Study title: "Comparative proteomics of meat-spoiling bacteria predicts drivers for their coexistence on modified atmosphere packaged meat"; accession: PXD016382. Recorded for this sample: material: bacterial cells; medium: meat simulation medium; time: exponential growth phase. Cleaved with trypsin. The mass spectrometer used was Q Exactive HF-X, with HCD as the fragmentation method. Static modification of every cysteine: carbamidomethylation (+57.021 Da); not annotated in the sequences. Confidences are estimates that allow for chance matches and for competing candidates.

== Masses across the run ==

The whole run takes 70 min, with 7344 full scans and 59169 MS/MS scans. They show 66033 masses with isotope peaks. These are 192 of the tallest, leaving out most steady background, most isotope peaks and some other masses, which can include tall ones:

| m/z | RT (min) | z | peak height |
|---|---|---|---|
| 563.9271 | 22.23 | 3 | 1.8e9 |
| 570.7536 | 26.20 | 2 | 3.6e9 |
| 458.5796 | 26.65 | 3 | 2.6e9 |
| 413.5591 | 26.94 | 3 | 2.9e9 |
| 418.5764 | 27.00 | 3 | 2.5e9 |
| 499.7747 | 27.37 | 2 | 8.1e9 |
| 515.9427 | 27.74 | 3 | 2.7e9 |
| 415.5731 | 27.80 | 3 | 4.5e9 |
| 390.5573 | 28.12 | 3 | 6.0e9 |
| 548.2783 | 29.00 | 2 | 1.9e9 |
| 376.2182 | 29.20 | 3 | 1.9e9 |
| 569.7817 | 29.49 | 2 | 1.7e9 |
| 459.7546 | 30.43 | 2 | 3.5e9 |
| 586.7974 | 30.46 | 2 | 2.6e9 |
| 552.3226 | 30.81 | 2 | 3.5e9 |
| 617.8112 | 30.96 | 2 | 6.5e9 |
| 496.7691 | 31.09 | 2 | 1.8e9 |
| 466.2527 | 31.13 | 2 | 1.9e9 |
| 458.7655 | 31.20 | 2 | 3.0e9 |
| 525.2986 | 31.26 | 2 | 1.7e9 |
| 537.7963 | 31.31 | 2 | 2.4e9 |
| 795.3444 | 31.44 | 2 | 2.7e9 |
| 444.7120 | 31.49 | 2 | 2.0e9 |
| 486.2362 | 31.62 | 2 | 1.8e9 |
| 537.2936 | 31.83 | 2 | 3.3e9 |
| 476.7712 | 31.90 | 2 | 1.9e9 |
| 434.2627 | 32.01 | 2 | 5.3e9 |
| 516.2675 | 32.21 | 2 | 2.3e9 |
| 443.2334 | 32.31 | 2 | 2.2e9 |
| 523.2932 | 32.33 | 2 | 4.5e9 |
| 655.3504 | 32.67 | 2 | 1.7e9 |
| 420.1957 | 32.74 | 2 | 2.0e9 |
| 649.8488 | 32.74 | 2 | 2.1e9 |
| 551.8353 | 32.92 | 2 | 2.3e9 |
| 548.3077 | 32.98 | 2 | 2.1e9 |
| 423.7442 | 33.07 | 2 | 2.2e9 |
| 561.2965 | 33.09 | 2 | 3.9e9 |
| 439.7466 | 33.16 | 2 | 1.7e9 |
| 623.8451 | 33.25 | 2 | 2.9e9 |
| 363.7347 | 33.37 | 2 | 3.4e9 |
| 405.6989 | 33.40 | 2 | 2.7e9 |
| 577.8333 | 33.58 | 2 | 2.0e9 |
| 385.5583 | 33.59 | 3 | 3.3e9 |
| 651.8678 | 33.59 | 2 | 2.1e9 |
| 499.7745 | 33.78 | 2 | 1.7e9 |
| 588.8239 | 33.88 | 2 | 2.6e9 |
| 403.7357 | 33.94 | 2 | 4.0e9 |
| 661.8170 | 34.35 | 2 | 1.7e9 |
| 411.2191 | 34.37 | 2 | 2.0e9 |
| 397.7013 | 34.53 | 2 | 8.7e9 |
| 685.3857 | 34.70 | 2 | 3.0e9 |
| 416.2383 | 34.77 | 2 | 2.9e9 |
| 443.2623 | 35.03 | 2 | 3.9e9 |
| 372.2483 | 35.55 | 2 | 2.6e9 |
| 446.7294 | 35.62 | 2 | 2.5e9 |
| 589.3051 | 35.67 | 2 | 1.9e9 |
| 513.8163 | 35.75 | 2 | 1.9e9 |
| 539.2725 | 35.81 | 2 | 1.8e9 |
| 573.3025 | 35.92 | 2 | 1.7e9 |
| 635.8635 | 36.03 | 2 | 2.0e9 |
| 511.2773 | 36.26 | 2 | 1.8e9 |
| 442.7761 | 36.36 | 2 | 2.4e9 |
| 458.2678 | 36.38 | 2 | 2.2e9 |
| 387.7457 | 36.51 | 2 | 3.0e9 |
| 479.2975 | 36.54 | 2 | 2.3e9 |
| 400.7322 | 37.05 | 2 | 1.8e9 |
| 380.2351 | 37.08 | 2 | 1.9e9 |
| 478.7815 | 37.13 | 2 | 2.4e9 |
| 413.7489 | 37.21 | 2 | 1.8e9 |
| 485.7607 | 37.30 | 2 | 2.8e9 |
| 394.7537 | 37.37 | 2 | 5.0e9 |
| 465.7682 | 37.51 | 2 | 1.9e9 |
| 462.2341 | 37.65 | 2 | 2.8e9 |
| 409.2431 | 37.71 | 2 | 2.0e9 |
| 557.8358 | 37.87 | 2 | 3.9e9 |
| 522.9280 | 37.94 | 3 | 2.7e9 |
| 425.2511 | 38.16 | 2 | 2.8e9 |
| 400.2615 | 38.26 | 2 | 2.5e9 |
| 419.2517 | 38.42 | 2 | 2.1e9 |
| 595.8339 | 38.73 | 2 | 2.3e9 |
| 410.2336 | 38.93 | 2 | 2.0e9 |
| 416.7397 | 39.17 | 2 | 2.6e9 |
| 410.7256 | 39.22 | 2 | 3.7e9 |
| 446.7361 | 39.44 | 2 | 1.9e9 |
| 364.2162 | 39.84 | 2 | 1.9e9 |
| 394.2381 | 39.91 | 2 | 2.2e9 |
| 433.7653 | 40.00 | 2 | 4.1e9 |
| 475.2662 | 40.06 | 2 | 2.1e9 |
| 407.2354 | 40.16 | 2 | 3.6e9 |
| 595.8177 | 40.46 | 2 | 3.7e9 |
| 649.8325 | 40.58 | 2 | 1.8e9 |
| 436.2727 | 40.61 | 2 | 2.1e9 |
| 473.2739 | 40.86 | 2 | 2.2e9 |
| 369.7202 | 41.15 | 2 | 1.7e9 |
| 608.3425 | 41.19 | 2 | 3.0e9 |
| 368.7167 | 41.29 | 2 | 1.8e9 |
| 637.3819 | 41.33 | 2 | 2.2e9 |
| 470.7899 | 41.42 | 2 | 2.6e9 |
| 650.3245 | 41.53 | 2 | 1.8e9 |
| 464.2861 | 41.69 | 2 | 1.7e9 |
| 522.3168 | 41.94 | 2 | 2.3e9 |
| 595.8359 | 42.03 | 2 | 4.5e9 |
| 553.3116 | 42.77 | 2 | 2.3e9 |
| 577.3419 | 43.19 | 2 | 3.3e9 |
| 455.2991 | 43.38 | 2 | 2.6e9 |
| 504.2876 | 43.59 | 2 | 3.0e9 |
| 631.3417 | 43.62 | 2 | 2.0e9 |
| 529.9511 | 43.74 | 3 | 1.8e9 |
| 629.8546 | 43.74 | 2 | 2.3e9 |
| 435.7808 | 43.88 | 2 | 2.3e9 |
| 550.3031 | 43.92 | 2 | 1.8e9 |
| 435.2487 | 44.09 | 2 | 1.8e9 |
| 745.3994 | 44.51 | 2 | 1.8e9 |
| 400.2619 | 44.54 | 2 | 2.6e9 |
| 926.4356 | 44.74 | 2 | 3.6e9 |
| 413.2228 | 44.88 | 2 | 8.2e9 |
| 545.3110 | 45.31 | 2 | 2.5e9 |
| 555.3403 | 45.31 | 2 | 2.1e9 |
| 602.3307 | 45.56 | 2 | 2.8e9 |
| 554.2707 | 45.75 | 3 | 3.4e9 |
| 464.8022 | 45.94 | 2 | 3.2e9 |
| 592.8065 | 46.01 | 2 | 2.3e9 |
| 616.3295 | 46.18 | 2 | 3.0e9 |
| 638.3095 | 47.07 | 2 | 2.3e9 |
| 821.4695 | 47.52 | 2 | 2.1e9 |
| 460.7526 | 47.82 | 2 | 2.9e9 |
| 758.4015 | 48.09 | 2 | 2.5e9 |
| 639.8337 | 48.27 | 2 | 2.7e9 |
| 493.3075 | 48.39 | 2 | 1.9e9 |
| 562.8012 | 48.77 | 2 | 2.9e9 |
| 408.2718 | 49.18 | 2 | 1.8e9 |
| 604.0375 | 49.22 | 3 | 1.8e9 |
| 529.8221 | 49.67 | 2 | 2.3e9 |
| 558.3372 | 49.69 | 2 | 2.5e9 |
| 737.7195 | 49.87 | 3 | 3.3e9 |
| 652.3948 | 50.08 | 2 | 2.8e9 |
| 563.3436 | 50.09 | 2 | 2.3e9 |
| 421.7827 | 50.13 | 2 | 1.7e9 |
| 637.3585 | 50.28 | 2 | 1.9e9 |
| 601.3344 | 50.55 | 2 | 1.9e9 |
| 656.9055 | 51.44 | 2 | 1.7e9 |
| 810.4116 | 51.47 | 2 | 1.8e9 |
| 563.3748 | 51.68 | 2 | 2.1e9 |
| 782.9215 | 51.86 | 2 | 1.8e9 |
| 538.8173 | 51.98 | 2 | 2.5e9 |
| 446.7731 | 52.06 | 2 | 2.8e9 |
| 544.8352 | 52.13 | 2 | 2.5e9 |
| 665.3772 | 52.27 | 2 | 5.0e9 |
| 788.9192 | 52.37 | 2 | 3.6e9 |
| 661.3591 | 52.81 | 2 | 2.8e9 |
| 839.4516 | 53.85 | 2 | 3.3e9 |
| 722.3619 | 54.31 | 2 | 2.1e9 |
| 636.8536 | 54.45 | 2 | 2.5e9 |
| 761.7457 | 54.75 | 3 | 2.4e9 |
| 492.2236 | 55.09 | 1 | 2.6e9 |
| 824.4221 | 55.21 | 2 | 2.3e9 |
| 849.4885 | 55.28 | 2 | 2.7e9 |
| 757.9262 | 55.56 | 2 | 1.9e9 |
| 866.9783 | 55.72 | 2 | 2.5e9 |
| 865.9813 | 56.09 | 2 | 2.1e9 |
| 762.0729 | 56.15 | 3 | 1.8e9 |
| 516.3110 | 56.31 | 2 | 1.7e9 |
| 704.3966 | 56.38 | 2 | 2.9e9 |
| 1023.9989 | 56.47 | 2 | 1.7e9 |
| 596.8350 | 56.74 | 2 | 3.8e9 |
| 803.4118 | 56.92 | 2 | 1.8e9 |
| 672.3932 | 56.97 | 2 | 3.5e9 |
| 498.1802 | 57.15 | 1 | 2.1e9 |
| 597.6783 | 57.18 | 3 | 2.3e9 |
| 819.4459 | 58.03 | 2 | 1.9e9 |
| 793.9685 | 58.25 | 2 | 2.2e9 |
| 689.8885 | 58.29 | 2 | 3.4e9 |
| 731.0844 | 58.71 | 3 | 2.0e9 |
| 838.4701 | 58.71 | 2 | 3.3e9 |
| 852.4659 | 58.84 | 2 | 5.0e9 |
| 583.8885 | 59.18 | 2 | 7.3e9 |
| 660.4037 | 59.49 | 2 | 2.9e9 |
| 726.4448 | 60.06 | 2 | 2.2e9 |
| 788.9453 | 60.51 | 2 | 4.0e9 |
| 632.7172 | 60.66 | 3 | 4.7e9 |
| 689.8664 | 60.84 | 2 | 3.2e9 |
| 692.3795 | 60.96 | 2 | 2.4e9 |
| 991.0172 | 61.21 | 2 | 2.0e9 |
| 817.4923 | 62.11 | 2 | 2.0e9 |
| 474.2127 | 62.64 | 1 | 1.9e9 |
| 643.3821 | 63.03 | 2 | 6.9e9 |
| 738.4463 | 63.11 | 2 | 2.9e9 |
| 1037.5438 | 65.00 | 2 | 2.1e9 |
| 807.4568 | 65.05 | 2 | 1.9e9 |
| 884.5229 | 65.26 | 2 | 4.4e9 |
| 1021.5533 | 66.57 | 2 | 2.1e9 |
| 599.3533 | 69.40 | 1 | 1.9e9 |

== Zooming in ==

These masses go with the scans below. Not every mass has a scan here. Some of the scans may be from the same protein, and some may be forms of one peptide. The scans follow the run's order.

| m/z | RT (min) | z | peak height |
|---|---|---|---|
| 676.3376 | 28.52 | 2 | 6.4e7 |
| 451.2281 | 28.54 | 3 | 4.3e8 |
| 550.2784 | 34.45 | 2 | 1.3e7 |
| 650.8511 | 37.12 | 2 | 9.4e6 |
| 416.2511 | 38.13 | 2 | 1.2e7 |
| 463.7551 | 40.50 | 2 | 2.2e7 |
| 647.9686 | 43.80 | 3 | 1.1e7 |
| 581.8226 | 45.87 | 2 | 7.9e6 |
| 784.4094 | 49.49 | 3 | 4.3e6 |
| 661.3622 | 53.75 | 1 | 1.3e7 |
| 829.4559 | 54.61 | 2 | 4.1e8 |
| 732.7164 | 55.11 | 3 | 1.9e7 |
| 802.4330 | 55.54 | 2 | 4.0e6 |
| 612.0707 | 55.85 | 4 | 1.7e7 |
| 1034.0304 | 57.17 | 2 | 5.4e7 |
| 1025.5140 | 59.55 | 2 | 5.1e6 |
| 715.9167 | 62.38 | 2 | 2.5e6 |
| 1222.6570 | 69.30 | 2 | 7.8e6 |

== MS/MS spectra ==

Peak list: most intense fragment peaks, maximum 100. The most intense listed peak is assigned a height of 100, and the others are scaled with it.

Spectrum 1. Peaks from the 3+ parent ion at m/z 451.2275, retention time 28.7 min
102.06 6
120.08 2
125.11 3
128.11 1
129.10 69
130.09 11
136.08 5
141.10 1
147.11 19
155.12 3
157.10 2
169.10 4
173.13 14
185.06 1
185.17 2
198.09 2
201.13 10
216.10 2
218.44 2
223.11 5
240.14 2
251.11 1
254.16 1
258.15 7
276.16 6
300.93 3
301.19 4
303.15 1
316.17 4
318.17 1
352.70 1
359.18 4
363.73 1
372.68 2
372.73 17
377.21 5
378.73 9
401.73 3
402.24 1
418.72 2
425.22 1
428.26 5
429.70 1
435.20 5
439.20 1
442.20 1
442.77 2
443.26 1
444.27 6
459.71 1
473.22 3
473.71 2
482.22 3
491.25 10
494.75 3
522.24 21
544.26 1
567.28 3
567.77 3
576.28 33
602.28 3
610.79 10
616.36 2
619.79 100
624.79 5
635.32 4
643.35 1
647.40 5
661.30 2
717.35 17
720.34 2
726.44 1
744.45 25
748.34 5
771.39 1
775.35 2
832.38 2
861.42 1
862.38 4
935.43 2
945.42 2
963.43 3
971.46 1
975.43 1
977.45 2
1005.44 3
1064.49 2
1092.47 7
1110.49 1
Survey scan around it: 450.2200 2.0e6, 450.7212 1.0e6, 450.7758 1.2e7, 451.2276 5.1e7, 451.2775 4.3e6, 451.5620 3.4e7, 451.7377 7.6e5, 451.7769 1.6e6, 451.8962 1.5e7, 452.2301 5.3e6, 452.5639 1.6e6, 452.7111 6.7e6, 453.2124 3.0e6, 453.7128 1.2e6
Interpreted peaks:
| m/z | ion |
|---|---|
| 147.11 | y1 |
| 276.16 | y2 |
| 377.21 | y3 |
| 491.25 | y4 |
| 717.35 | y6 |
| 359.18 | y6++ |
| 832.38 | y7 |
| 494.75 | y8++ |
| 576.28 | y9++ |
| 619.79 | y10++ |
| 201.13 | b2 |
| 635.32 | b5 |
| 318.17 | b5++ |
| 861.42 | b7 |
| 129.10 | y1-H2O |
| 130.09 | y1-NH3 |
| 258.15 | y2-H2O |
| 602.28 | y5-H2O |
| 971.46 | y8-NH3 |
| 567.28 | y9-H2O++ |
| 567.77 | y9-NH3++ |
| 610.79 | y10-H2O++ |
| 173.13 | a2 |
| 198.09 | internal-NT-H2O |
| 216.10 | internal-NT |
| 223.11 | internal-SY-CO |
| 251.11 | internal-SY |
| 435.20 | internal-YRD |
| 442.20 | internal-PENT |
| 522.24 | internal-SYRD |
| 102.06 | immonium E |
| 136.08 | immonium Y |
Peptide call: LSYRDPENTEK
Confidence: confident
Source protein: Threonine--tRNA ligase (thrS, A0A2X0S0J4)

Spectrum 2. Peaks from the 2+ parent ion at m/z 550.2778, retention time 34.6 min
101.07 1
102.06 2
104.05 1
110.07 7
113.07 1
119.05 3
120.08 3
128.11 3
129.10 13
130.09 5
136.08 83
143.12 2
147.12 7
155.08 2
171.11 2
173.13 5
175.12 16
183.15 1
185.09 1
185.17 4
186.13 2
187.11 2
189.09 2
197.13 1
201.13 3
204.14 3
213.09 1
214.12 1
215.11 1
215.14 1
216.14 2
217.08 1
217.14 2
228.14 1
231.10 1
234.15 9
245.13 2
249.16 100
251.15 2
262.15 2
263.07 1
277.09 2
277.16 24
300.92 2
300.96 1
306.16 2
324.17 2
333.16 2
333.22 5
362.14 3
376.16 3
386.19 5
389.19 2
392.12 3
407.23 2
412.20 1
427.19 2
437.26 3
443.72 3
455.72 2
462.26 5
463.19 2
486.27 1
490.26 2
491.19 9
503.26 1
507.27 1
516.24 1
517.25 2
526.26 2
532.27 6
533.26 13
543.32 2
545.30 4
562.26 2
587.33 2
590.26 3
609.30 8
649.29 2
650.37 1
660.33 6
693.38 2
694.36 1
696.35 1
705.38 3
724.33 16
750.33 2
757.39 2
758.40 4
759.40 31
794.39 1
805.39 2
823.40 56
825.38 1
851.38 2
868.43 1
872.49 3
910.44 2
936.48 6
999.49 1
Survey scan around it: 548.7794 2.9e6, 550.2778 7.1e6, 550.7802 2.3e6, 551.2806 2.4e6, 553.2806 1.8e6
Interpreted peaks:
| m/z | ion |
|---|---|
| 147.12 | y1 |
| 234.15 | y2 |
| 333.22 | y3 |
| 462.26 | y4 |
| 609.30 | y5 |
| 724.33 | y6 |
| 823.40 | y7 |
| 412.20 | y7++ |
| 936.48 | y8 |
| 277.16 | b2 |
| 129.10 | y1-H2O |
| 130.09 | y1-NH3 |
| 216.14 | y2-H2O |
| 545.30 | y5-CH4SO |
| 660.33 | y6-CH4SO |
| 759.40 | y7-CH4SO |
| 805.39 | y7-H2O |
| 872.49 | y8-CH4SO |
| 249.16 | a2 |
| 187.11 | internal-VS |
| 215.11 | internal-VD |
| 263.07 | internal-DM(ox) |
| 277.09 | internal-M(ox)E |
| 362.14 | internal-VDM(ox) |
| 392.12 | internal-DM(ox)E |
| 463.19 | internal-M(ox)EVS |
| 491.19 | internal-VDM(ox)E |
| 102.06 | immonium E |
| 104.05 | immonium M |
| 136.08 | immonium Y |
Peptide call: YIVDM(ox)EVSK
Confidence: confident
Source protein: Threonine--tRNA ligase (thrS, A0A2X0S0J4)

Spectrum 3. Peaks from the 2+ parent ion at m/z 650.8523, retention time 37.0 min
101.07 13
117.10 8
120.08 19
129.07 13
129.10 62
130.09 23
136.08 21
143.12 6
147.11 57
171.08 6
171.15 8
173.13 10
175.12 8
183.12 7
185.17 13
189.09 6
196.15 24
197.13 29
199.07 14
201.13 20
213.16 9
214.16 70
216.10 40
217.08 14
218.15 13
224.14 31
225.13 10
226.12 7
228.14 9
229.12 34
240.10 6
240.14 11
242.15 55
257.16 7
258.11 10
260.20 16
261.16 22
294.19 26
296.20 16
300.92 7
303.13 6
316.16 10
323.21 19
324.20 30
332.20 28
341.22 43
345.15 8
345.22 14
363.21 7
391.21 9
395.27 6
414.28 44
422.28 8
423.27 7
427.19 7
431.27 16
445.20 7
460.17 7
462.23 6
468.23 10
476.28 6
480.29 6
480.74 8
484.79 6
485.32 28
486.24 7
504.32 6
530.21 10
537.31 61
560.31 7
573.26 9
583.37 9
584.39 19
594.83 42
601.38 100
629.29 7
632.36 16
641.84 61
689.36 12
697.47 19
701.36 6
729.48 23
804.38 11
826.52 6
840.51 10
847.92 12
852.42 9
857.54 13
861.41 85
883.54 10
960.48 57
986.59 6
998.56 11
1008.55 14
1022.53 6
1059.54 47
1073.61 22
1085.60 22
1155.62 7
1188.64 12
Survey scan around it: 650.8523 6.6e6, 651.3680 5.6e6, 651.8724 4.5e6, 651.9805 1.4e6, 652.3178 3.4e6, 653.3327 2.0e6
Interpreted peaks:
| m/z | ion |
|---|---|
| 147.11 | y1 |
| 261.16 | y2 |
| 332.20 | y3 |
| 431.27 | y4 |
| 560.31 | y5 |
| 689.36 | y6 |
| 804.38 | y7 |
| 861.41 | y8 |
| 960.48 | y9 |
| 480.74 | y9++ |
| 1059.54 | y10 |
| 242.15 | b2 |
| 341.22 | b3 |
| 129.10 | y1-H2O |
| 130.09 | y1-NH3 |
| 224.14 | b2-H2O |
| 225.13 | b2-NH3 |
| 323.21 | b3-H2O |
| 324.20 | b3-NH3 |
| 422.28 | b4-H2O |
| 423.27 | b4-NH3 |
| 480.29 | b5-NH3 |
| 852.42 | b8-H2O |
| 1022.53 | b10-H2O |
| 101.07 | a1 |
| 214.16 | a2 |
| 641.84 | precursor-H2O++ |
Peptide call: QLVVGDEEVANK
Confidence: confident
Source protein: Threonine--tRNA ligase (thrS, A0A2X0S0J4)

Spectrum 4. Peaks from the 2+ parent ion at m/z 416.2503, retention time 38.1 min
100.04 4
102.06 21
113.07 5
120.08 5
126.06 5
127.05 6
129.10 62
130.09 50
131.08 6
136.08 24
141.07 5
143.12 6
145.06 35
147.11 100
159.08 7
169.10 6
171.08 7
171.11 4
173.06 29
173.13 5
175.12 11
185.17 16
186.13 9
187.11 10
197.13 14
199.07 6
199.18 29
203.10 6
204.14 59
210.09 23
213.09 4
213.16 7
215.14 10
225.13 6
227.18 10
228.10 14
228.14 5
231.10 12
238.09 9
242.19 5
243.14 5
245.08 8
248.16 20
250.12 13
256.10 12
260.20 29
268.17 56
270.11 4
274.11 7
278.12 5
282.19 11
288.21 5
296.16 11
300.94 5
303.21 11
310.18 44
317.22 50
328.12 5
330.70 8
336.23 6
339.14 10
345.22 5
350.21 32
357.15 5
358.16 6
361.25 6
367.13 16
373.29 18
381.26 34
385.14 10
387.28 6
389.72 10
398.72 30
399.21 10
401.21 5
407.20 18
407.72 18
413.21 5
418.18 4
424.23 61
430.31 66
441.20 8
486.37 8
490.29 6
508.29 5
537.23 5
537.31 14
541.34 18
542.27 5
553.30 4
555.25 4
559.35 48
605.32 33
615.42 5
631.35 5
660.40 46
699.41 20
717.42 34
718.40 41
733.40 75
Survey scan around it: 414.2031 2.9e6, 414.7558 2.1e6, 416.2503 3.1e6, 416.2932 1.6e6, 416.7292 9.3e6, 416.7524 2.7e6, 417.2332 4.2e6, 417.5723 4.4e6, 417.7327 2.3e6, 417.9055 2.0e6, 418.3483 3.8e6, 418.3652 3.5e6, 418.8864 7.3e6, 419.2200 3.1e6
Interpreted peaks:
| m/z | ion |
|---|---|
| 147.11 | y1 |
| 260.20 | y2 |
| 373.29 | y3 |
| 486.37 | y4 |
| 615.42 | y5 |
| 129.10 | y1-H2O |
| 130.09 | y1-NH3 |
| 242.19 | y2-H2O |
| 199.07 | b2-H2O |
| 328.12 | b3-H2O |
| 441.20 | b4-H2O |
| 102.06 | a1 |
Peptide call: ESEILIK
Confidence: fairly confident
Source protein: MarR family transcriptional regulator (BTBSAS_110052, A0A1D2KYV2)

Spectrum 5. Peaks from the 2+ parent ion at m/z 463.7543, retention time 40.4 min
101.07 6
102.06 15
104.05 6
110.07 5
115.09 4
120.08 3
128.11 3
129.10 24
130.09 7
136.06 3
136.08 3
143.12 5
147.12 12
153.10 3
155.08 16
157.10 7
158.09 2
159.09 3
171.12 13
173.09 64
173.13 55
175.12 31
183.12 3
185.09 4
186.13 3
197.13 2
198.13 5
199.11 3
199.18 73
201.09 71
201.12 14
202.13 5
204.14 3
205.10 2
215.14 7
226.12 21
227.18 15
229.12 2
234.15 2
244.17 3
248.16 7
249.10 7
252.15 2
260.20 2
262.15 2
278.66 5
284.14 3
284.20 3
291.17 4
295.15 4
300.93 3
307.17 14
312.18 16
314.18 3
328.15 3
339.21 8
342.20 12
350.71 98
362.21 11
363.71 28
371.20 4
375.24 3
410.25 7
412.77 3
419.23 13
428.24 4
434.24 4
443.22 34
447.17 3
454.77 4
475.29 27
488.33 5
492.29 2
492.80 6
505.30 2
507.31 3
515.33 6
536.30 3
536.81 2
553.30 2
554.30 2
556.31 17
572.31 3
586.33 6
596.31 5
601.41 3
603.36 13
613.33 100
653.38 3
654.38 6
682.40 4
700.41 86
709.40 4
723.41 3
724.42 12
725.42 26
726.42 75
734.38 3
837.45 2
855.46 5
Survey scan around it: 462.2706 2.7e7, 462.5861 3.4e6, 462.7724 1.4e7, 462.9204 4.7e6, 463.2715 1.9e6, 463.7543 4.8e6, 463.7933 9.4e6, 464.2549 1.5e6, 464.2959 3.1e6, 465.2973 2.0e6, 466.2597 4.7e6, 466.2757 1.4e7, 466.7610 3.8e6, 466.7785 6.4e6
Interpreted peaks:
| m/z | ion |
|---|---|
| 175.12 | y1 |
| 312.18 | y2 |
| 443.22 | y3 |
| 556.31 | y4 |
| 278.66 | y4++ |
| 613.33 | y5 |
| 307.17 | y5++ |
| 726.42 | y6 |
| 363.71 | y6++ |
| 855.46 | y7 |
| 201.09 | b2 |
| 314.18 | b3 |
| 371.20 | b4 |
| 158.09 | y1-NH3 |
| 295.15 | y2-NH3 |
| 596.31 | y5-NH3 |
| 709.40 | y6-NH3 |
| 837.45 | y7-H2O |
| 419.23 | y7-H2O++ |
| 173.09 | a2 |
| 284.20 | internal-LGL |
| 102.06 | immonium E |
| 104.05 | immonium M |
| 110.07 | immonium H |
Peptide call: AELGLMHR
Confidence: confident
Source protein: Threonine--tRNA ligase (thrS, A0A2X0S0J4)

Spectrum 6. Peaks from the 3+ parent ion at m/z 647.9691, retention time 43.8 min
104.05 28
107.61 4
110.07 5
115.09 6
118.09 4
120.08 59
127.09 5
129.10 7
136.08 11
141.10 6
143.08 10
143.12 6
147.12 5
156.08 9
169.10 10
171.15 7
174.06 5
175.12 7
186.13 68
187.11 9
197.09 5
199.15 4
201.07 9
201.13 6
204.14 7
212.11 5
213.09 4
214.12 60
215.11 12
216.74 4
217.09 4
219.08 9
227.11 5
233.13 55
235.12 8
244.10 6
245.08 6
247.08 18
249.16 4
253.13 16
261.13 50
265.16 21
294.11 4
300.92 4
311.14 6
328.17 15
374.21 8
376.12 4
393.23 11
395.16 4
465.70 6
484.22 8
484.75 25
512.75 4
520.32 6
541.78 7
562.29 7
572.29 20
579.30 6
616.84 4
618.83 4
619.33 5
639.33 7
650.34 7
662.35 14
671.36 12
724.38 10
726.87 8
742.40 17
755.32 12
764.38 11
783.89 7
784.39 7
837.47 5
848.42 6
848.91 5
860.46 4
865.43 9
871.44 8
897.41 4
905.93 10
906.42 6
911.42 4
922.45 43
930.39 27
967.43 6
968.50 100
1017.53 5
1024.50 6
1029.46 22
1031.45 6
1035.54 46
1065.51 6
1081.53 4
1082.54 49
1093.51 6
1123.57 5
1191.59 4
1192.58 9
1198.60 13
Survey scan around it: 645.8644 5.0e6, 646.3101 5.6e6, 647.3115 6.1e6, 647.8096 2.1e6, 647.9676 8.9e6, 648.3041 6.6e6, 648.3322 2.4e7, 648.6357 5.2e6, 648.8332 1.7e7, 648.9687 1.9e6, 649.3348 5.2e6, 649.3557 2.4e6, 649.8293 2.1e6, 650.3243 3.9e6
Interpreted peaks:
| m/z | ion |
|---|---|
| 156.08 | y1 |
| 253.13 | y2 |
| 911.42 | y7 |
| 1024.50 | y8 |
| 512.75 | y8++ |
| 1123.57 | y9 |
| 562.29 | y9++ |
| 618.83 | y10++ |
| 662.35 | y11++ |
| 726.87 | y12++ |
| 783.89 | y13++ |
| 848.42 | y14++ |
| 905.93 | y15++ |
| 247.08 | b2 |
| 376.12 | b3 |
| 235.12 | y2-H2O |
| 897.41 | y15-NH3++ |
| 219.08 | a2 |
| 104.05 | immonium M |
| 110.07 | immonium H |
| 619.33 | y10++ 13C |
| 784.39 | y13++ 13C |
Peptide call: MDENESLVLRPMNCPH
Confidence: fairly confident
Source protein: Threonine--tRNA ligase (thrS, A0A2X0S0J4)

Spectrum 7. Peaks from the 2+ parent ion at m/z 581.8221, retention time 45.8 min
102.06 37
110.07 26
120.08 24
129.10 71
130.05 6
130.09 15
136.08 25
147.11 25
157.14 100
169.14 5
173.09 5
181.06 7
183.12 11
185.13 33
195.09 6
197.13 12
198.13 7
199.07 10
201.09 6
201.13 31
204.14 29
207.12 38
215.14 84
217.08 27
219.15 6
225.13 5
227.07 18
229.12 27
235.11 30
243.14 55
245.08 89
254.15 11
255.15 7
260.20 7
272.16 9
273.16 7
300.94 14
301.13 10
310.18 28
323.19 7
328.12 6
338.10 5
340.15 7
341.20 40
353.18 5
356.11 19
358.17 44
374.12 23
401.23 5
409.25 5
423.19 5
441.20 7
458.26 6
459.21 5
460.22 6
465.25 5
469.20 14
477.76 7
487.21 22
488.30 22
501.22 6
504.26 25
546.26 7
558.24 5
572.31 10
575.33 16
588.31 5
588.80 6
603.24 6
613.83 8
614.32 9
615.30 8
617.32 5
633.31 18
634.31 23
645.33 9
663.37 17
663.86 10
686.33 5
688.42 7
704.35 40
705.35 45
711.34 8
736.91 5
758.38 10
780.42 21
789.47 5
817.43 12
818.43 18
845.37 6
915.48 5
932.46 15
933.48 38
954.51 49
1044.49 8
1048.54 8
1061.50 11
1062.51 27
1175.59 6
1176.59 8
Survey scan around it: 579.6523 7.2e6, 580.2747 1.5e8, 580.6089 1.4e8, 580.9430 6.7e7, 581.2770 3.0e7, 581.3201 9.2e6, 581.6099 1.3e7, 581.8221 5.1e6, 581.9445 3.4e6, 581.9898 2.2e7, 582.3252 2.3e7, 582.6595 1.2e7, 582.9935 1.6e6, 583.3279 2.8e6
Interpreted peaks:
| m/z | ion |
|---|---|
| 147.11 | y1 |
| 260.20 | y2 |
| 488.30 | y4 |
| 575.33 | y5 |
| 688.42 | y6 |
| 789.47 | y7 |
| 1048.54 | y10 |
| 229.12 | b2 |
| 129.10 | y1-H2O |
| 130.09 | y1-NH3 |
| 458.26 | y9-H2O++ |
| 201.13 | a2 |
| 572.31 | precursor-H2O++ |
Peptide call: LDSGTLSPMLK with an M+1 precursor
Confidence: fairly confident
Source protein: MarR family transcriptional regulator (BTBSAS_110052, A0A1D2KYV2)

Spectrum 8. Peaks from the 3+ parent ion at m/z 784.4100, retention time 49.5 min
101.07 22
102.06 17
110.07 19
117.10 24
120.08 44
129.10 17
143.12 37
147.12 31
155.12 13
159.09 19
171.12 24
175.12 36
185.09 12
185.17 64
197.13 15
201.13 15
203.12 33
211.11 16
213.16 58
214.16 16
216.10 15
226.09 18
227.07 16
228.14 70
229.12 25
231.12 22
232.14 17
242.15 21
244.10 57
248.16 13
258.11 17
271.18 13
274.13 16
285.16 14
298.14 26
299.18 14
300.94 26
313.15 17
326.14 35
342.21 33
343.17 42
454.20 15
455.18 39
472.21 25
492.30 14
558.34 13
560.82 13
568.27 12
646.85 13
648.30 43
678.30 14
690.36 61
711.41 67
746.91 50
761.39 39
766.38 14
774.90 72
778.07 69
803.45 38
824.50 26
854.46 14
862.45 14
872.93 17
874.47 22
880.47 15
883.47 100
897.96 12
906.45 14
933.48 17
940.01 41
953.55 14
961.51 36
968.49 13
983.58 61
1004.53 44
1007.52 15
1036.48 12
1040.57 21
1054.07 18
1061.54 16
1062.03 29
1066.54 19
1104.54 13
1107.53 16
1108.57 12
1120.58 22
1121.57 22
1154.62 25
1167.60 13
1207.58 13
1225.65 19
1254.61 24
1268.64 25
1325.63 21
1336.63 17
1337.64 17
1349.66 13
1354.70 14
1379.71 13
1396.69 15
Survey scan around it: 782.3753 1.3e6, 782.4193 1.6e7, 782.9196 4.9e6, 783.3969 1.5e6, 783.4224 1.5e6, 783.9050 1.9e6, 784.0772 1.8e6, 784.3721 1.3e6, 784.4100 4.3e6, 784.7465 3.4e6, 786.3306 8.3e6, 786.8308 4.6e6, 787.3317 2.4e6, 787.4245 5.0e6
Interpreted peaks:
| m/z | ion |
|---|---|
| 175.12 | y1 |
| 558.34 | y5 |
| 983.58 | y9 |
| 492.30 | y9++ |
| 560.82 | y10++ |
| 646.85 | y12++ |
| 1379.71 | y13 |
| 690.36 | y13++ |
| 746.91 | y14++ |
| 803.45 | y15++ |
| 883.47 | y16++ |
| 940.01 | y17++ |
| 1004.53 | y18++ |
| 1054.07 | y19++ |
| 244.10 | b2 |
| 343.17 | b3 |
| 472.21 | b4 |
| 874.47 | y16-H2O++ |
| 226.09 | b2-H2O |
| 227.07 | b2-NH3 |
| 326.14 | b3-NH3 |
| 454.20 | b4-H2O |
| 455.18 | b4-NH3 |
| 568.27 | b5-NH3 |
| 101.07 | a1 |
| 216.10 | a2 |
| 778.07 | precursor-H2O+++ |
| 299.18 | internal-VAQ |
| 342.21 | internal-VEI |
| 102.06 | immonium E |
| 110.07 | immonium H |
Peptide call: QDVEICIISGDHPQTVAQIAR with an M+1 precursor
Confidence: confident
Source protein: Magnesium-transporting ATPase (CNY62_00065, A0A1D2LL14)

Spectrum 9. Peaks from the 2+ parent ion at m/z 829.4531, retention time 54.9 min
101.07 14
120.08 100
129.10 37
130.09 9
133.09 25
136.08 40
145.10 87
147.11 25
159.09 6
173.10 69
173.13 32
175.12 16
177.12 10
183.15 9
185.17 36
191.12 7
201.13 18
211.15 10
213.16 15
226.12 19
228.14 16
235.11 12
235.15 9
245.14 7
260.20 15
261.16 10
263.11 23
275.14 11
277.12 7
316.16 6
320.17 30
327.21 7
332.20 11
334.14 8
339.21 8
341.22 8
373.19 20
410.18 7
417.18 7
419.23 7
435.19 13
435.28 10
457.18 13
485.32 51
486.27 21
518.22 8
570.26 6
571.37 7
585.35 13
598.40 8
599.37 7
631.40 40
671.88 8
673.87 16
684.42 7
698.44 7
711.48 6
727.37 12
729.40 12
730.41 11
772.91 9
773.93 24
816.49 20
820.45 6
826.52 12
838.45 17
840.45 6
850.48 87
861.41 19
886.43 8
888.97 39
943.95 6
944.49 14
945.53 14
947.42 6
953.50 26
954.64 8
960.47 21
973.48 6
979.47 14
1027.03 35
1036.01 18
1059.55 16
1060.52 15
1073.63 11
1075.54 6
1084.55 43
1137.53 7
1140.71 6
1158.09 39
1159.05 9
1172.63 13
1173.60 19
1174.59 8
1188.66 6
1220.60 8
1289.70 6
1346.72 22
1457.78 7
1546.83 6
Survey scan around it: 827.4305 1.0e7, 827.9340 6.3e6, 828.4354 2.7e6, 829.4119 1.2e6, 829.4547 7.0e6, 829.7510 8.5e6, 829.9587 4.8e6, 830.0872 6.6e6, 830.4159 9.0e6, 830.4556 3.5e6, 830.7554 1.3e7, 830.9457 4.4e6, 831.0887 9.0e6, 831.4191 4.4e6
Compared with scan 3, this peptide measures about 357.20 Da heavier. The peaks in common include scan 3's y1, y2, y3, y8, y9 and y10. Shifted by that mass: scan 3's b2 to 599.37 (b5 here), b3 to 698.44 (b6 here).
Interpreted peaks:
| m/z | ion |
|---|---|
| 147.11 | y1 |
| 261.16 | y2 |
| 332.20 | y3 |
| 861.41 | y8 |
| 960.47 | y9 |
| 1059.55 | y10 |
| 1172.63 | y11 |
| 772.91 | y14++ |
| 211.15 | b2 |
| 486.27 | b4 |
| 599.37 | b5 |
| 698.44 | b6 |
| 129.10 | y1-H2O |
| 130.09 | y1-NH3 |
| 183.15 | a2 |
| 571.37 | a5 |
| 820.45 | precursor-H2O++ |
| 101.07 | immonium Q |
| 120.08 | immonium F |
Peptide call: IPFQLVVGDEEVANK
Confidence: fairly confident
Source protein: Threonine--tRNA ligase (thrS, A0A2X0S0J4)
Probable second peptide in the scan: TAFDFETESLGTDKEGQPVFLR/3 at m/z 829.75, with b2 173.10, y1 175.12, b3 320.17, b4 435.19, y3 435.28, y5 631.40, y7 816.49, y8 945.53, y9 1073.63, y10 1188.66, y11 1289.70, y12 1346.72

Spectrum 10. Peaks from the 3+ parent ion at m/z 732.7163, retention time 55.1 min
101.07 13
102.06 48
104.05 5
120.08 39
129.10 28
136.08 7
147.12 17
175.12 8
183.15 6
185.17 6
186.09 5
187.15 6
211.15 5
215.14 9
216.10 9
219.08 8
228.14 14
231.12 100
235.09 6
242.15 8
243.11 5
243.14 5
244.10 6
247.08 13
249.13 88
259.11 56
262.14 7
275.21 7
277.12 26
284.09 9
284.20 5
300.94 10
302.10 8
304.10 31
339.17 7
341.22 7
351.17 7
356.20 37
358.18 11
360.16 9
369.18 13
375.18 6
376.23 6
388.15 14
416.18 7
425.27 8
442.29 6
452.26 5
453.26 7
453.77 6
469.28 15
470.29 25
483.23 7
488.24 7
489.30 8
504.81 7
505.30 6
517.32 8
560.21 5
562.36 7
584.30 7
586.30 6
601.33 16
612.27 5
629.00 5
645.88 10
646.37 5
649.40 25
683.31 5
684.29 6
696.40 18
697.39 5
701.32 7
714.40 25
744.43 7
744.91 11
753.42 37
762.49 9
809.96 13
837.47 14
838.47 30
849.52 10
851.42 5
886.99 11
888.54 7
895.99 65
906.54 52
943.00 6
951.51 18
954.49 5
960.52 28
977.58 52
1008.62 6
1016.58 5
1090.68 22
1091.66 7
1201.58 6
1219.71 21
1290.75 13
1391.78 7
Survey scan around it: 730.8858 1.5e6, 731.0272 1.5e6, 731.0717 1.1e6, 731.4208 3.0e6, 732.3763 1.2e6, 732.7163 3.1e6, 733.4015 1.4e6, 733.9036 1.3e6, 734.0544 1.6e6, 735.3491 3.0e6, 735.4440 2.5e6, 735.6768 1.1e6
Interpreted peaks:
| m/z | ion |
|---|---|
| 147.12 | y1 |
| 275.21 | y2 |
| 562.36 | y5 |
| 649.40 | y6 |
| 762.49 | y7 |
| 849.52 | y8 |
| 425.27 | y8++ |
| 906.54 | y9 |
| 453.77 | y9++ |
| 977.58 | y10 |
| 489.30 | y10++ |
| 1090.68 | y11 |
| 1219.71 | y12 |
| 1290.75 | y13 |
| 645.88 | y13++ |
| 1391.78 | y14 |
| 696.40 | y14++ |
| 753.42 | y15++ |
| 809.96 | y16++ |
| 838.47 | y17++ |
| 895.99 | y18++ |
| 960.52 | y19++ |
| 277.12 | b2 |
| 129.10 | y1-H2O |
| 888.54 | y9-H2O |
| 744.43 | y15-H2O++ |
| 744.91 | y15-NH3++ |
| 886.99 | y18-H2O++ |
| 951.51 | y19-H2O++ |
| 259.11 | b2-H2O |
| 388.15 | b3-H2O |
| 560.21 | b5-H2O |
| 102.06 | a1 |
| 249.13 | a2 |
| 215.14 | internal-EI-CO |
| 216.10 | internal-NT |
| 228.14 | internal-LN |
| 242.15 | internal-IAG |
| 243.14 | internal-EI |
| 284.09 | internal-EN(deam)G-H2O |
| 302.10 | internal-EN(deam)G |
| 416.18 | internal-NTAE |
| 120.08 | immonium F |
Peptide call: EFEN(deam)GLNTAEIAGSISSSLKK
Confidence: confident
Source protein: Threonine--tRNA ligase (thrS, A0A2X0S0J4)

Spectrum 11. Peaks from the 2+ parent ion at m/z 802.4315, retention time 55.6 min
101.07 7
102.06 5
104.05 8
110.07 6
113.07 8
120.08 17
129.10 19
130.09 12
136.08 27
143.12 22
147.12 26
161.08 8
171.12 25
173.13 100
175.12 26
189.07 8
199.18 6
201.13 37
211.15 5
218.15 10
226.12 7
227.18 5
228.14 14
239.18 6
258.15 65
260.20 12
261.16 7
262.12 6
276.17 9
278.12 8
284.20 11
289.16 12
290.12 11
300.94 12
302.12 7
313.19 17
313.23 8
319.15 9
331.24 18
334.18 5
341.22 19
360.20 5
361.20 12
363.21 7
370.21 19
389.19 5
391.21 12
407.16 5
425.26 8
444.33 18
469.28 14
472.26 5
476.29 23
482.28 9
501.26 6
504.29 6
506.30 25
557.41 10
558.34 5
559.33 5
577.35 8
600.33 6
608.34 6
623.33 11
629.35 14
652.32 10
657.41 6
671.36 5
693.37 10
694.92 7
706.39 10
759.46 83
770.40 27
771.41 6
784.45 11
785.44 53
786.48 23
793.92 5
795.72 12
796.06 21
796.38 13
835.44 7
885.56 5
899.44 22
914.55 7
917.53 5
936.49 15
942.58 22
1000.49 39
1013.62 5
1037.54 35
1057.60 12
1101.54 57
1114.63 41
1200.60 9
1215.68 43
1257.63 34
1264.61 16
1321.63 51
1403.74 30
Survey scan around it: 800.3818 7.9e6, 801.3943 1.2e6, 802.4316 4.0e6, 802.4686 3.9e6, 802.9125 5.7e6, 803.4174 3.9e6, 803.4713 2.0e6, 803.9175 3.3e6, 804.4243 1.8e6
Interpreted peaks:
| m/z | ion |
|---|---|
| 147.12 | y1 |
| 260.20 | y2 |
| 331.24 | y3 |
| 444.33 | y4 |
| 557.41 | y5 |
| 786.48 | y7 |
| 885.56 | y8 |
| 942.58 | y9 |
| 1057.60 | y10 |
| 1114.63 | y11 |
| 1215.68 | y12 |
| 608.34 | y12++ |
| 1403.74 | y14 |
| 201.13 | b2 |
| 258.15 | b3 |
| 389.19 | b4 |
| 129.10 | y1-H2O |
| 130.09 | y1-NH3 |
| 313.23 | y3-H2O |
| 693.37 | y14-H2O++ |
| 173.13 | a2 |
| 361.20 | a4 |
| 793.92 | precursor-NH3++ |
| 290.12 | internal-GMT |
| 104.05 | immonium M |
Peptide call: TVGMTGDGVNDILALK
Confidence: confident
Source protein: Magnesium-transporting ATPase (CNY62_00065, A0A1D2LL14)
Probable second peptide in the scan: GLIGYTTEFM(ox)SLTR/2 at m/z 802.91, with b2 171.12, y1 175.12, y2 276.17, b3 284.20, b4 341.22, y4 476.29, b5 504.29, y5 623.33, y6 770.40, b8 835.44, y7 899.44, y8 1000.49, y9 1101.54, y10 1264.61, y11 1321.63

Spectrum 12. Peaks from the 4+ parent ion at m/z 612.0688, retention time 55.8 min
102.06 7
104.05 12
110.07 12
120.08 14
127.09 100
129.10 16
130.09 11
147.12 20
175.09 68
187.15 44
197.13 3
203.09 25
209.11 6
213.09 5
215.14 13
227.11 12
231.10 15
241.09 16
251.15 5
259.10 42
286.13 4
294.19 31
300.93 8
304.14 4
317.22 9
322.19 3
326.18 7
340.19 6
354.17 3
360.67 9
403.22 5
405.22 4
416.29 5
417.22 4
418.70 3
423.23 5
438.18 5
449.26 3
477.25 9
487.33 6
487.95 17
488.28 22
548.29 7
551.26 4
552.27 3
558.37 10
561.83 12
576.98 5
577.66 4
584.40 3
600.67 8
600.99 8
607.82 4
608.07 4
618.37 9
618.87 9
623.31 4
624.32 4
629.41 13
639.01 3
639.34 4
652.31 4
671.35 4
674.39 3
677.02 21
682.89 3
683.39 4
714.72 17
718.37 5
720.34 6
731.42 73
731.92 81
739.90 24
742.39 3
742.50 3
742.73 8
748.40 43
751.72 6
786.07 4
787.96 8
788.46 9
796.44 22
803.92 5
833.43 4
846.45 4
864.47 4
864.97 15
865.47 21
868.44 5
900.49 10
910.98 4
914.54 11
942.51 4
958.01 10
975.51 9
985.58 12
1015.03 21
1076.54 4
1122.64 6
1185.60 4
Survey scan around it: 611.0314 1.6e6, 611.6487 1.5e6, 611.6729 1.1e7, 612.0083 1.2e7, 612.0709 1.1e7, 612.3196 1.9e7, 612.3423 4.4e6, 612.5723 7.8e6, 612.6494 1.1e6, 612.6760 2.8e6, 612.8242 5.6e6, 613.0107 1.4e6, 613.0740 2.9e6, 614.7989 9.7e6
Interpreted peaks:
| m/z | ion |
|---|---|
| 147.12 | y1 |
| 294.19 | y2 |
| 423.23 | y3 |
| 552.27 | y4 |
| 623.31 | y5 |
| 864.47 | y7 |
| 1076.54 | y9 |
| 739.90 | y12++ |
| 796.44 | y13++ |
| 864.97 | y14++ |
| 576.98 | y14+++ |
| 900.49 | y15++ |
| 600.67 | y15+++ |
| 958.01 | y16++ |
| 639.01 | y16+++ |
| 1015.03 | y17++ |
| 677.02 | y17+++ |
| 714.72 | y18+++ |
| 748.40 | y19+++ |
| 203.09 | b2 |
| 304.14 | b3 |
| 417.22 | b4 |
| 129.10 | y1-H2O |
| 130.09 | y1-NH3 |
| 405.22 | y3-H2O |
| 846.45 | y7-H2O |
| 607.82 | y10-H2O++ |
| 286.13 | b3-H2O |
| 418.70 | b8-H2O++ |
| 175.09 | a2 |
| 322.19 | internal-AHI |
| 438.18 | internal-NDAH |
| 102.06 | immonium E |
| 104.05 | immonium M |
| 110.07 | immonium H |
| 120.08 | immonium F |
| 639.34 | y16+++ 13C |
| 865.47 | y14++ 13C |
Peptide call: AMTLNDAHIFVRPDQIAEEFK
Confidence: confident
Source protein: Threonine--tRNA ligase (thrS, A0A2X0S0J4)
Probable second peptide in the scan: EEIPEIHAGDIAAAVGLK/3 at m/z 611.67, with b2 259.10, y3 317.22, y4 416.29, y5 487.33, y6 558.37, y7 629.41, y8 742.50, y10 914.54, y11 985.58, y12 1122.64

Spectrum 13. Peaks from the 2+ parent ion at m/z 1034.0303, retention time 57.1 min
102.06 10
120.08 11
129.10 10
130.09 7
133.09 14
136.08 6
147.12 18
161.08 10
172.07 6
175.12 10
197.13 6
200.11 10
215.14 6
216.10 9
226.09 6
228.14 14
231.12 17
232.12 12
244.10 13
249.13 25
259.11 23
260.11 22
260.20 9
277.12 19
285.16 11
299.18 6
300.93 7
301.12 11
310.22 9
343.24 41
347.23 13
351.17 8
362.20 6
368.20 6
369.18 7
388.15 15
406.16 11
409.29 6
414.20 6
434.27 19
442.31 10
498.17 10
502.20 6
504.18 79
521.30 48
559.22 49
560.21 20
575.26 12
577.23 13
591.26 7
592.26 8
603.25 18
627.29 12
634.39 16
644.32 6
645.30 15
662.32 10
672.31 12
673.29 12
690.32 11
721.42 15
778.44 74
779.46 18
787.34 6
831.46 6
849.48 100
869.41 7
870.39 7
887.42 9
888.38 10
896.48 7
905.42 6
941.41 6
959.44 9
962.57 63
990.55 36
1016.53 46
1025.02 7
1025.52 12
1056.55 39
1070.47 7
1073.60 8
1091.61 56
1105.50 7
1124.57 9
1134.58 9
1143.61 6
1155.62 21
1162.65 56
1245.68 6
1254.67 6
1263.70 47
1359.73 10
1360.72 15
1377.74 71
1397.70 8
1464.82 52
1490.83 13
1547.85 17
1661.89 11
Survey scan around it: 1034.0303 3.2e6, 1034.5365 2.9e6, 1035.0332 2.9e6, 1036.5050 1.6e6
Against scan 10, this peptide measures about 129.08 Da lighter. Recurring here: scan 10's b2 and y1. Shifted by that mass, divided by the ion's charge: that scan's y18++ to 831.46 (y17++ here).
Interpreted peaks:
| m/z | ion |
|---|---|
| 147.12 | y1 |
| 260.20 | y2 |
| 347.23 | y3 |
| 434.27 | y4 |
| 521.30 | y5 |
| 634.39 | y6 |
| 721.42 | y7 |
| 778.44 | y8 |
| 849.48 | y9 |
| 962.57 | y10 |
| 1091.61 | y11 |
| 1162.65 | y12 |
| 1263.70 | y13 |
| 1377.74 | y14 |
| 1490.83 | y15 |
| 1547.85 | y16 |
| 1661.89 | y17 |
| 831.46 | y17++ |
| 277.12 | b2 |
| 406.16 | b3 |
| 577.23 | b5 |
| 690.32 | b6 |
| 1105.50 | b10 |
| 129.10 | y1-H2O |
| 130.09 | y1-NH3 |
| 1073.60 | y11-H2O |
| 1245.68 | y13-H2O |
| 1359.73 | y14-H2O |
| 1360.72 | y14-NH3 |
| 259.11 | b2-H2O |
| 388.15 | b3-H2O |
| 502.20 | b4-H2O |
| 559.22 | b5-H2O |
| 560.21 | b5-NH3 |
| 672.31 | b6-H2O |
| 673.29 | b6-NH3 |
| 787.34 | b7-NH3 |
| 888.38 | b8-NH3 |
| 102.06 | a1 |
| 249.13 | a2 |
| 1025.02 | precursor-H2O++ |
| 1025.52 | precursor-NH3++ |
| 172.07 | internal-NG |
| 216.10 | internal-NT |
| 226.09 | internal-EN-H2O |
| 228.14 | internal-LN |
| 244.10 | internal-EN |
| 285.16 | internal-NGL |
| 301.12 | internal-ENG |
| 414.20 | internal-ENGL |
| 120.08 | immonium F |
Peptide call: EFENGLNTAEIAGSISSSLK
Confidence: confident
Source protein: Threonine--tRNA ligase (thrS, A0A2X0S0J4)

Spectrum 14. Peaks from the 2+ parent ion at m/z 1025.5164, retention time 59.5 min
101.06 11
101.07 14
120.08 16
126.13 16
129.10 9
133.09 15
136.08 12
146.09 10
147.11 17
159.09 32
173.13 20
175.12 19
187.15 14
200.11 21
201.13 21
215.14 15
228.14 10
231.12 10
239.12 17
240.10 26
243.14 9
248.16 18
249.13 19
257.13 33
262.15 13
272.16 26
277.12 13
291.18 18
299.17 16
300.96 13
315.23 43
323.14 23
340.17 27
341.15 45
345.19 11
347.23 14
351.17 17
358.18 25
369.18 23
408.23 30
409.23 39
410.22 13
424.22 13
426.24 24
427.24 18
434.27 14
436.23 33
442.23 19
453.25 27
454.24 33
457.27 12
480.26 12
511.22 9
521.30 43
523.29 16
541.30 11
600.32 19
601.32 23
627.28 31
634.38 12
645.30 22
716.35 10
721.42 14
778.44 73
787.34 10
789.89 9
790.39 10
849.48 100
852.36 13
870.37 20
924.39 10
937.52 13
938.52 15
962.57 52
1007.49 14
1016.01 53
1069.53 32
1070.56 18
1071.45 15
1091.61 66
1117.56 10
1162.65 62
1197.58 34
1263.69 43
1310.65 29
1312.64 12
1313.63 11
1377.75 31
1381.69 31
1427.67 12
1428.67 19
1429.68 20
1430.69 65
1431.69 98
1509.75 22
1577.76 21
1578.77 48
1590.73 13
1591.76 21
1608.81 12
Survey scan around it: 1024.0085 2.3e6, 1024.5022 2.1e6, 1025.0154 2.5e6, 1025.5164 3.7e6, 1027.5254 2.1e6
Against scan 13, this peptide measures about 17.03 Da lighter. Shared peaks include scan 13's y7, y8, y9, y10, y11, y12, y13 and y14.
Interpreted peaks:
| m/z | ion |
|---|---|
| 147.11 | y1 |
| 347.23 | y3 |
| 434.27 | y4 |
| 521.30 | y5 |
| 634.38 | y6 |
| 721.42 | y7 |
| 778.44 | y8 |
| 849.48 | y9 |
| 962.57 | y10 |
| 1091.61 | y11 |
| 1162.65 | y12 |
| 1263.69 | y13 |
| 1377.75 | y14 |
| 277.12 | b2 |
| 787.34 | b7 |
| 129.10 | y1-H2O |
| 870.37 | b8-H2O |
| 1071.45 | b10-NH3 |
| 249.13 | a2 |
| 120.08 | immonium F |
Peptide call: EFEN(-nh3)GLNTAEIAGSISSSLK
Confidence: leaning
Source protein: Threonine--tRNA ligase (thrS, A0A2X0S0J4), if the peptide is right

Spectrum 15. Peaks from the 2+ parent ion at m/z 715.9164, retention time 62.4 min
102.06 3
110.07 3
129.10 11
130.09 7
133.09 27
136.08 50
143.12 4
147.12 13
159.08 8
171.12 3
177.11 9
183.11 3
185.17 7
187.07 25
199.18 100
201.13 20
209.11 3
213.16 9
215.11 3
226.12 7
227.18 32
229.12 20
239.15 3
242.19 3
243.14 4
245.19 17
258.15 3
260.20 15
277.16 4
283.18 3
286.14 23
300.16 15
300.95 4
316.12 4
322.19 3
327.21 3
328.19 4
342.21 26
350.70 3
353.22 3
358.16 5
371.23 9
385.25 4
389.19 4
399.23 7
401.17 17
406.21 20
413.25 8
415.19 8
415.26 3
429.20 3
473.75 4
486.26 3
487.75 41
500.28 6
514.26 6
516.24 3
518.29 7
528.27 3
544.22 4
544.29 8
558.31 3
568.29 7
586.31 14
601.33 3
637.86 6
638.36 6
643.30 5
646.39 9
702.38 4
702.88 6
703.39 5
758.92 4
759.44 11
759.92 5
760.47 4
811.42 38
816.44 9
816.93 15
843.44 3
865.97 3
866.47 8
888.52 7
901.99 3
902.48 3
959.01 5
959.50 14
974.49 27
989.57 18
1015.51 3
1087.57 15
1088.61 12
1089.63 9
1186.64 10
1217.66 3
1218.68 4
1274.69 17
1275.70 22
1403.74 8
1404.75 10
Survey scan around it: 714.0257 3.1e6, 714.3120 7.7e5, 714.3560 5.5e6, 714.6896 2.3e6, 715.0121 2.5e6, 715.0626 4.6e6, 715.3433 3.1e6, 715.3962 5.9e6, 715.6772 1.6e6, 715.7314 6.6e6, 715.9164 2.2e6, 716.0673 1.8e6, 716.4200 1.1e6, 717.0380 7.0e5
Interpreted peaks:
| m/z | ion |
|---|---|
| 245.19 | y2 |
| 209.11 | b2 |
| 322.19 | b3 |
| 586.31 | b5 |
| 811.42 | b7 |
| 406.21 | b7++ |
| 974.49 | b8 |
| 487.75 | b8++ |
| 1087.57 | b9 |
| 544.29 | b9++ |
| 1186.64 | b10 |
| 227.18 | y2-H2O |
| 568.29 | b5-H2O |
| 389.19 | internal-YPQ |
| 110.07 | immonium H |
| 136.08 | immonium Y |
Peptide call: HAITYPQYLVLL
Confidence: confident
Source protein: MarR family transcriptional regulator (BTBSAS_110052, A0A1D2KYV2)

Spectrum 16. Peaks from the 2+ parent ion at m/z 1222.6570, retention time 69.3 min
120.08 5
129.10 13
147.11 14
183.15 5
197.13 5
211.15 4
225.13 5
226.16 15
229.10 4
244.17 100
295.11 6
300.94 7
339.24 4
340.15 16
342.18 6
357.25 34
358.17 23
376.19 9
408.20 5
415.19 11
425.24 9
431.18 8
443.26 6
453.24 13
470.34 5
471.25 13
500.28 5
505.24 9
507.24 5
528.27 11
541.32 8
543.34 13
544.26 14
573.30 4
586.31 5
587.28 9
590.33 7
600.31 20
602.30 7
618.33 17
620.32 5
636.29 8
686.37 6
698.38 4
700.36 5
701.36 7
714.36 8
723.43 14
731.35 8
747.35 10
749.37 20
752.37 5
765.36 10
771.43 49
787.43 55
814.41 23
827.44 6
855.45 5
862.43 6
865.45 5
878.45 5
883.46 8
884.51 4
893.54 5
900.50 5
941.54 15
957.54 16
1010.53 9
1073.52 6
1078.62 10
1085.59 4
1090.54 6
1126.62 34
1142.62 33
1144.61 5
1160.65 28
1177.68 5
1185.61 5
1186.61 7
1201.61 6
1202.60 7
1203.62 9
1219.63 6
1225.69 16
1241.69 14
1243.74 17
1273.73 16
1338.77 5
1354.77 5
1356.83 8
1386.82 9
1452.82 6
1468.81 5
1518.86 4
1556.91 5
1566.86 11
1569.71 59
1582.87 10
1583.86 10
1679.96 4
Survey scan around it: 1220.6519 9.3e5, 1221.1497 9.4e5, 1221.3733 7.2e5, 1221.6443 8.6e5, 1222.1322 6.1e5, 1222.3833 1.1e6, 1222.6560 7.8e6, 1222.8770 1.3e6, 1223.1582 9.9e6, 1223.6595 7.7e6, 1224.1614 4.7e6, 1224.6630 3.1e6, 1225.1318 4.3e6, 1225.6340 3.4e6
Interpreted peaks:
| m/z | ion |
|---|---|
| 147.11 | y1 |
| 244.17 | y2 |
| 357.25 | y3 |
| 543.34 | y4 |
| 787.43 | y6 |
| 900.50 | y7 |
| 957.54 | y8 |
| 1085.59 | y9 |
| 1142.62 | y10 |
| 1241.69 | y11 |
| 1354.77 | y12 |
| 1468.81 | y13 |
| 1582.87 | y14 |
| 358.17 | b3 |
| 471.25 | b4 |
| 618.33 | b5 |
| 749.37 | b6 |
| 1090.54 | b9 |
| 1203.62 | b10 |
| 129.10 | y1-H2O |
| 226.16 | y2-H2O |
| 339.24 | y3-H2O |
| 723.43 | y6-CH4SO |
| 893.54 | y8-CH4SO |
| 1078.62 | y10-CH4SO |
| 1518.86 | y14-CH4SO |
| 225.13 | b2-H2O |
| 340.15 | b3-H2O |
| 453.24 | b4-H2O |
| 600.31 | b5-H2O |
| 731.35 | b6-H2O |
| 1073.52 | b9-NH3 |
| 1185.61 | b10-H2O |
| 1186.61 | b10-NH3 |
| 443.26 | a4 |
| 590.33 | a5 |
| 183.15 | internal-LP-CO |
| 211.15 | internal-LP |
| 376.19 | internal-DLF |
| 431.18 | internal-PM(ox)W |
| 507.24 | internal-DLFM |
| 120.08 | immonium F |
| 1583.86 | y14 13C |
Peptide call: ELDLFMINNLVGQGLPM(ox)WLPK
Confidence: fairly confident
Lower-ranked matches: ELDLFM(ox)INNLVGQGLPMWLPK [doubtful]
Source protein: Threonine--tRNA ligase (thrS, A0A2X0S0J4)

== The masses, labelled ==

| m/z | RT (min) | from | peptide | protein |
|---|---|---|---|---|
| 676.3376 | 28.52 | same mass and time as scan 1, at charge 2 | LSYRDPENTEK | thrS |
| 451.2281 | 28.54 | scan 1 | LSYRDPENTEK | thrS |
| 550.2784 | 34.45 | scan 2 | YIVDM(ox)EVSK | thrS |
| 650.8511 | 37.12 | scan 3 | QLVVGDEEVANK | thrS |
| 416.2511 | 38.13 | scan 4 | ESEILIK | MarR family transcriptional regulator (A0A1D2KYV2) |
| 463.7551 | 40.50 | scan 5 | AELGLMHR | thrS |
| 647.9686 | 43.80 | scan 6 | MDENESLVLRPMNCPH | thrS |
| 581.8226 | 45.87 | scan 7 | LDSGTLSPMLK with an M+1 precursor | MarR family transcriptional regulator (A0A1D2KYV2) |
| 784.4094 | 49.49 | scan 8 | QDVEICIISGDHPQTVAQIAR with an M+1 precursor | Magnesium-transporting ATPase (A0A1D2LL14) |
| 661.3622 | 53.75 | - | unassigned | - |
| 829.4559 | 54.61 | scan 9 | IPFQLVVGDEEVANK | thrS |
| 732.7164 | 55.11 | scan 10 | EFEN(deam)GLNTAEIAGSISSSLKK | thrS |
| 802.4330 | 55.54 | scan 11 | TVGMTGDGVNDILALK | Magnesium-transporting ATPase (A0A1D2LL14) |
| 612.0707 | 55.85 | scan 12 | AMTLNDAHIFVRPDQIAEEFK | thrS |
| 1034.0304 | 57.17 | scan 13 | EFENGLNTAEIAGSISSSLK | thrS |
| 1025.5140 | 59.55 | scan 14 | EFEN(-nh3)GLNTAEIAGSISSSLK (uncertain) | thrS, if the peptide is right |
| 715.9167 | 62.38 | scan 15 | HAITYPQYLVLL | MarR family transcriptional regulator (A0A1D2KYV2) |
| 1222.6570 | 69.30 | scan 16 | ELDLFMINNLVGQGLPM(ox)WLPK (site uncertain) | thrS |

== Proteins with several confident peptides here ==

- Scans 1, 2, 3, 5, 6, 9, 10, 12, 13 and 16: 10 peptides of Threonine--tRNA ligase (thrS, A0A2X0S0J4). These scans cover residues 12-32, 246-266, 277-285, 320-335, 355-362, 377-397, 419-429 and 594-608 of its 640 residues. Scan 14 may belong here too.
- Scans 4, 7 and 15: 3 peptides of MarR family transcriptional regulator (BTBSAS_110052, A0A1D2KYV2). These scans cover residues 29-40, 59-69 and 122-128 of its 144 residues.
- Scans 8 and 11: 2 peptides of Magnesium-transporting ATPase (CNY62_00065, A0A1D2LL14). These scans cover residues 457-477 and 530-545 of its 777 residues.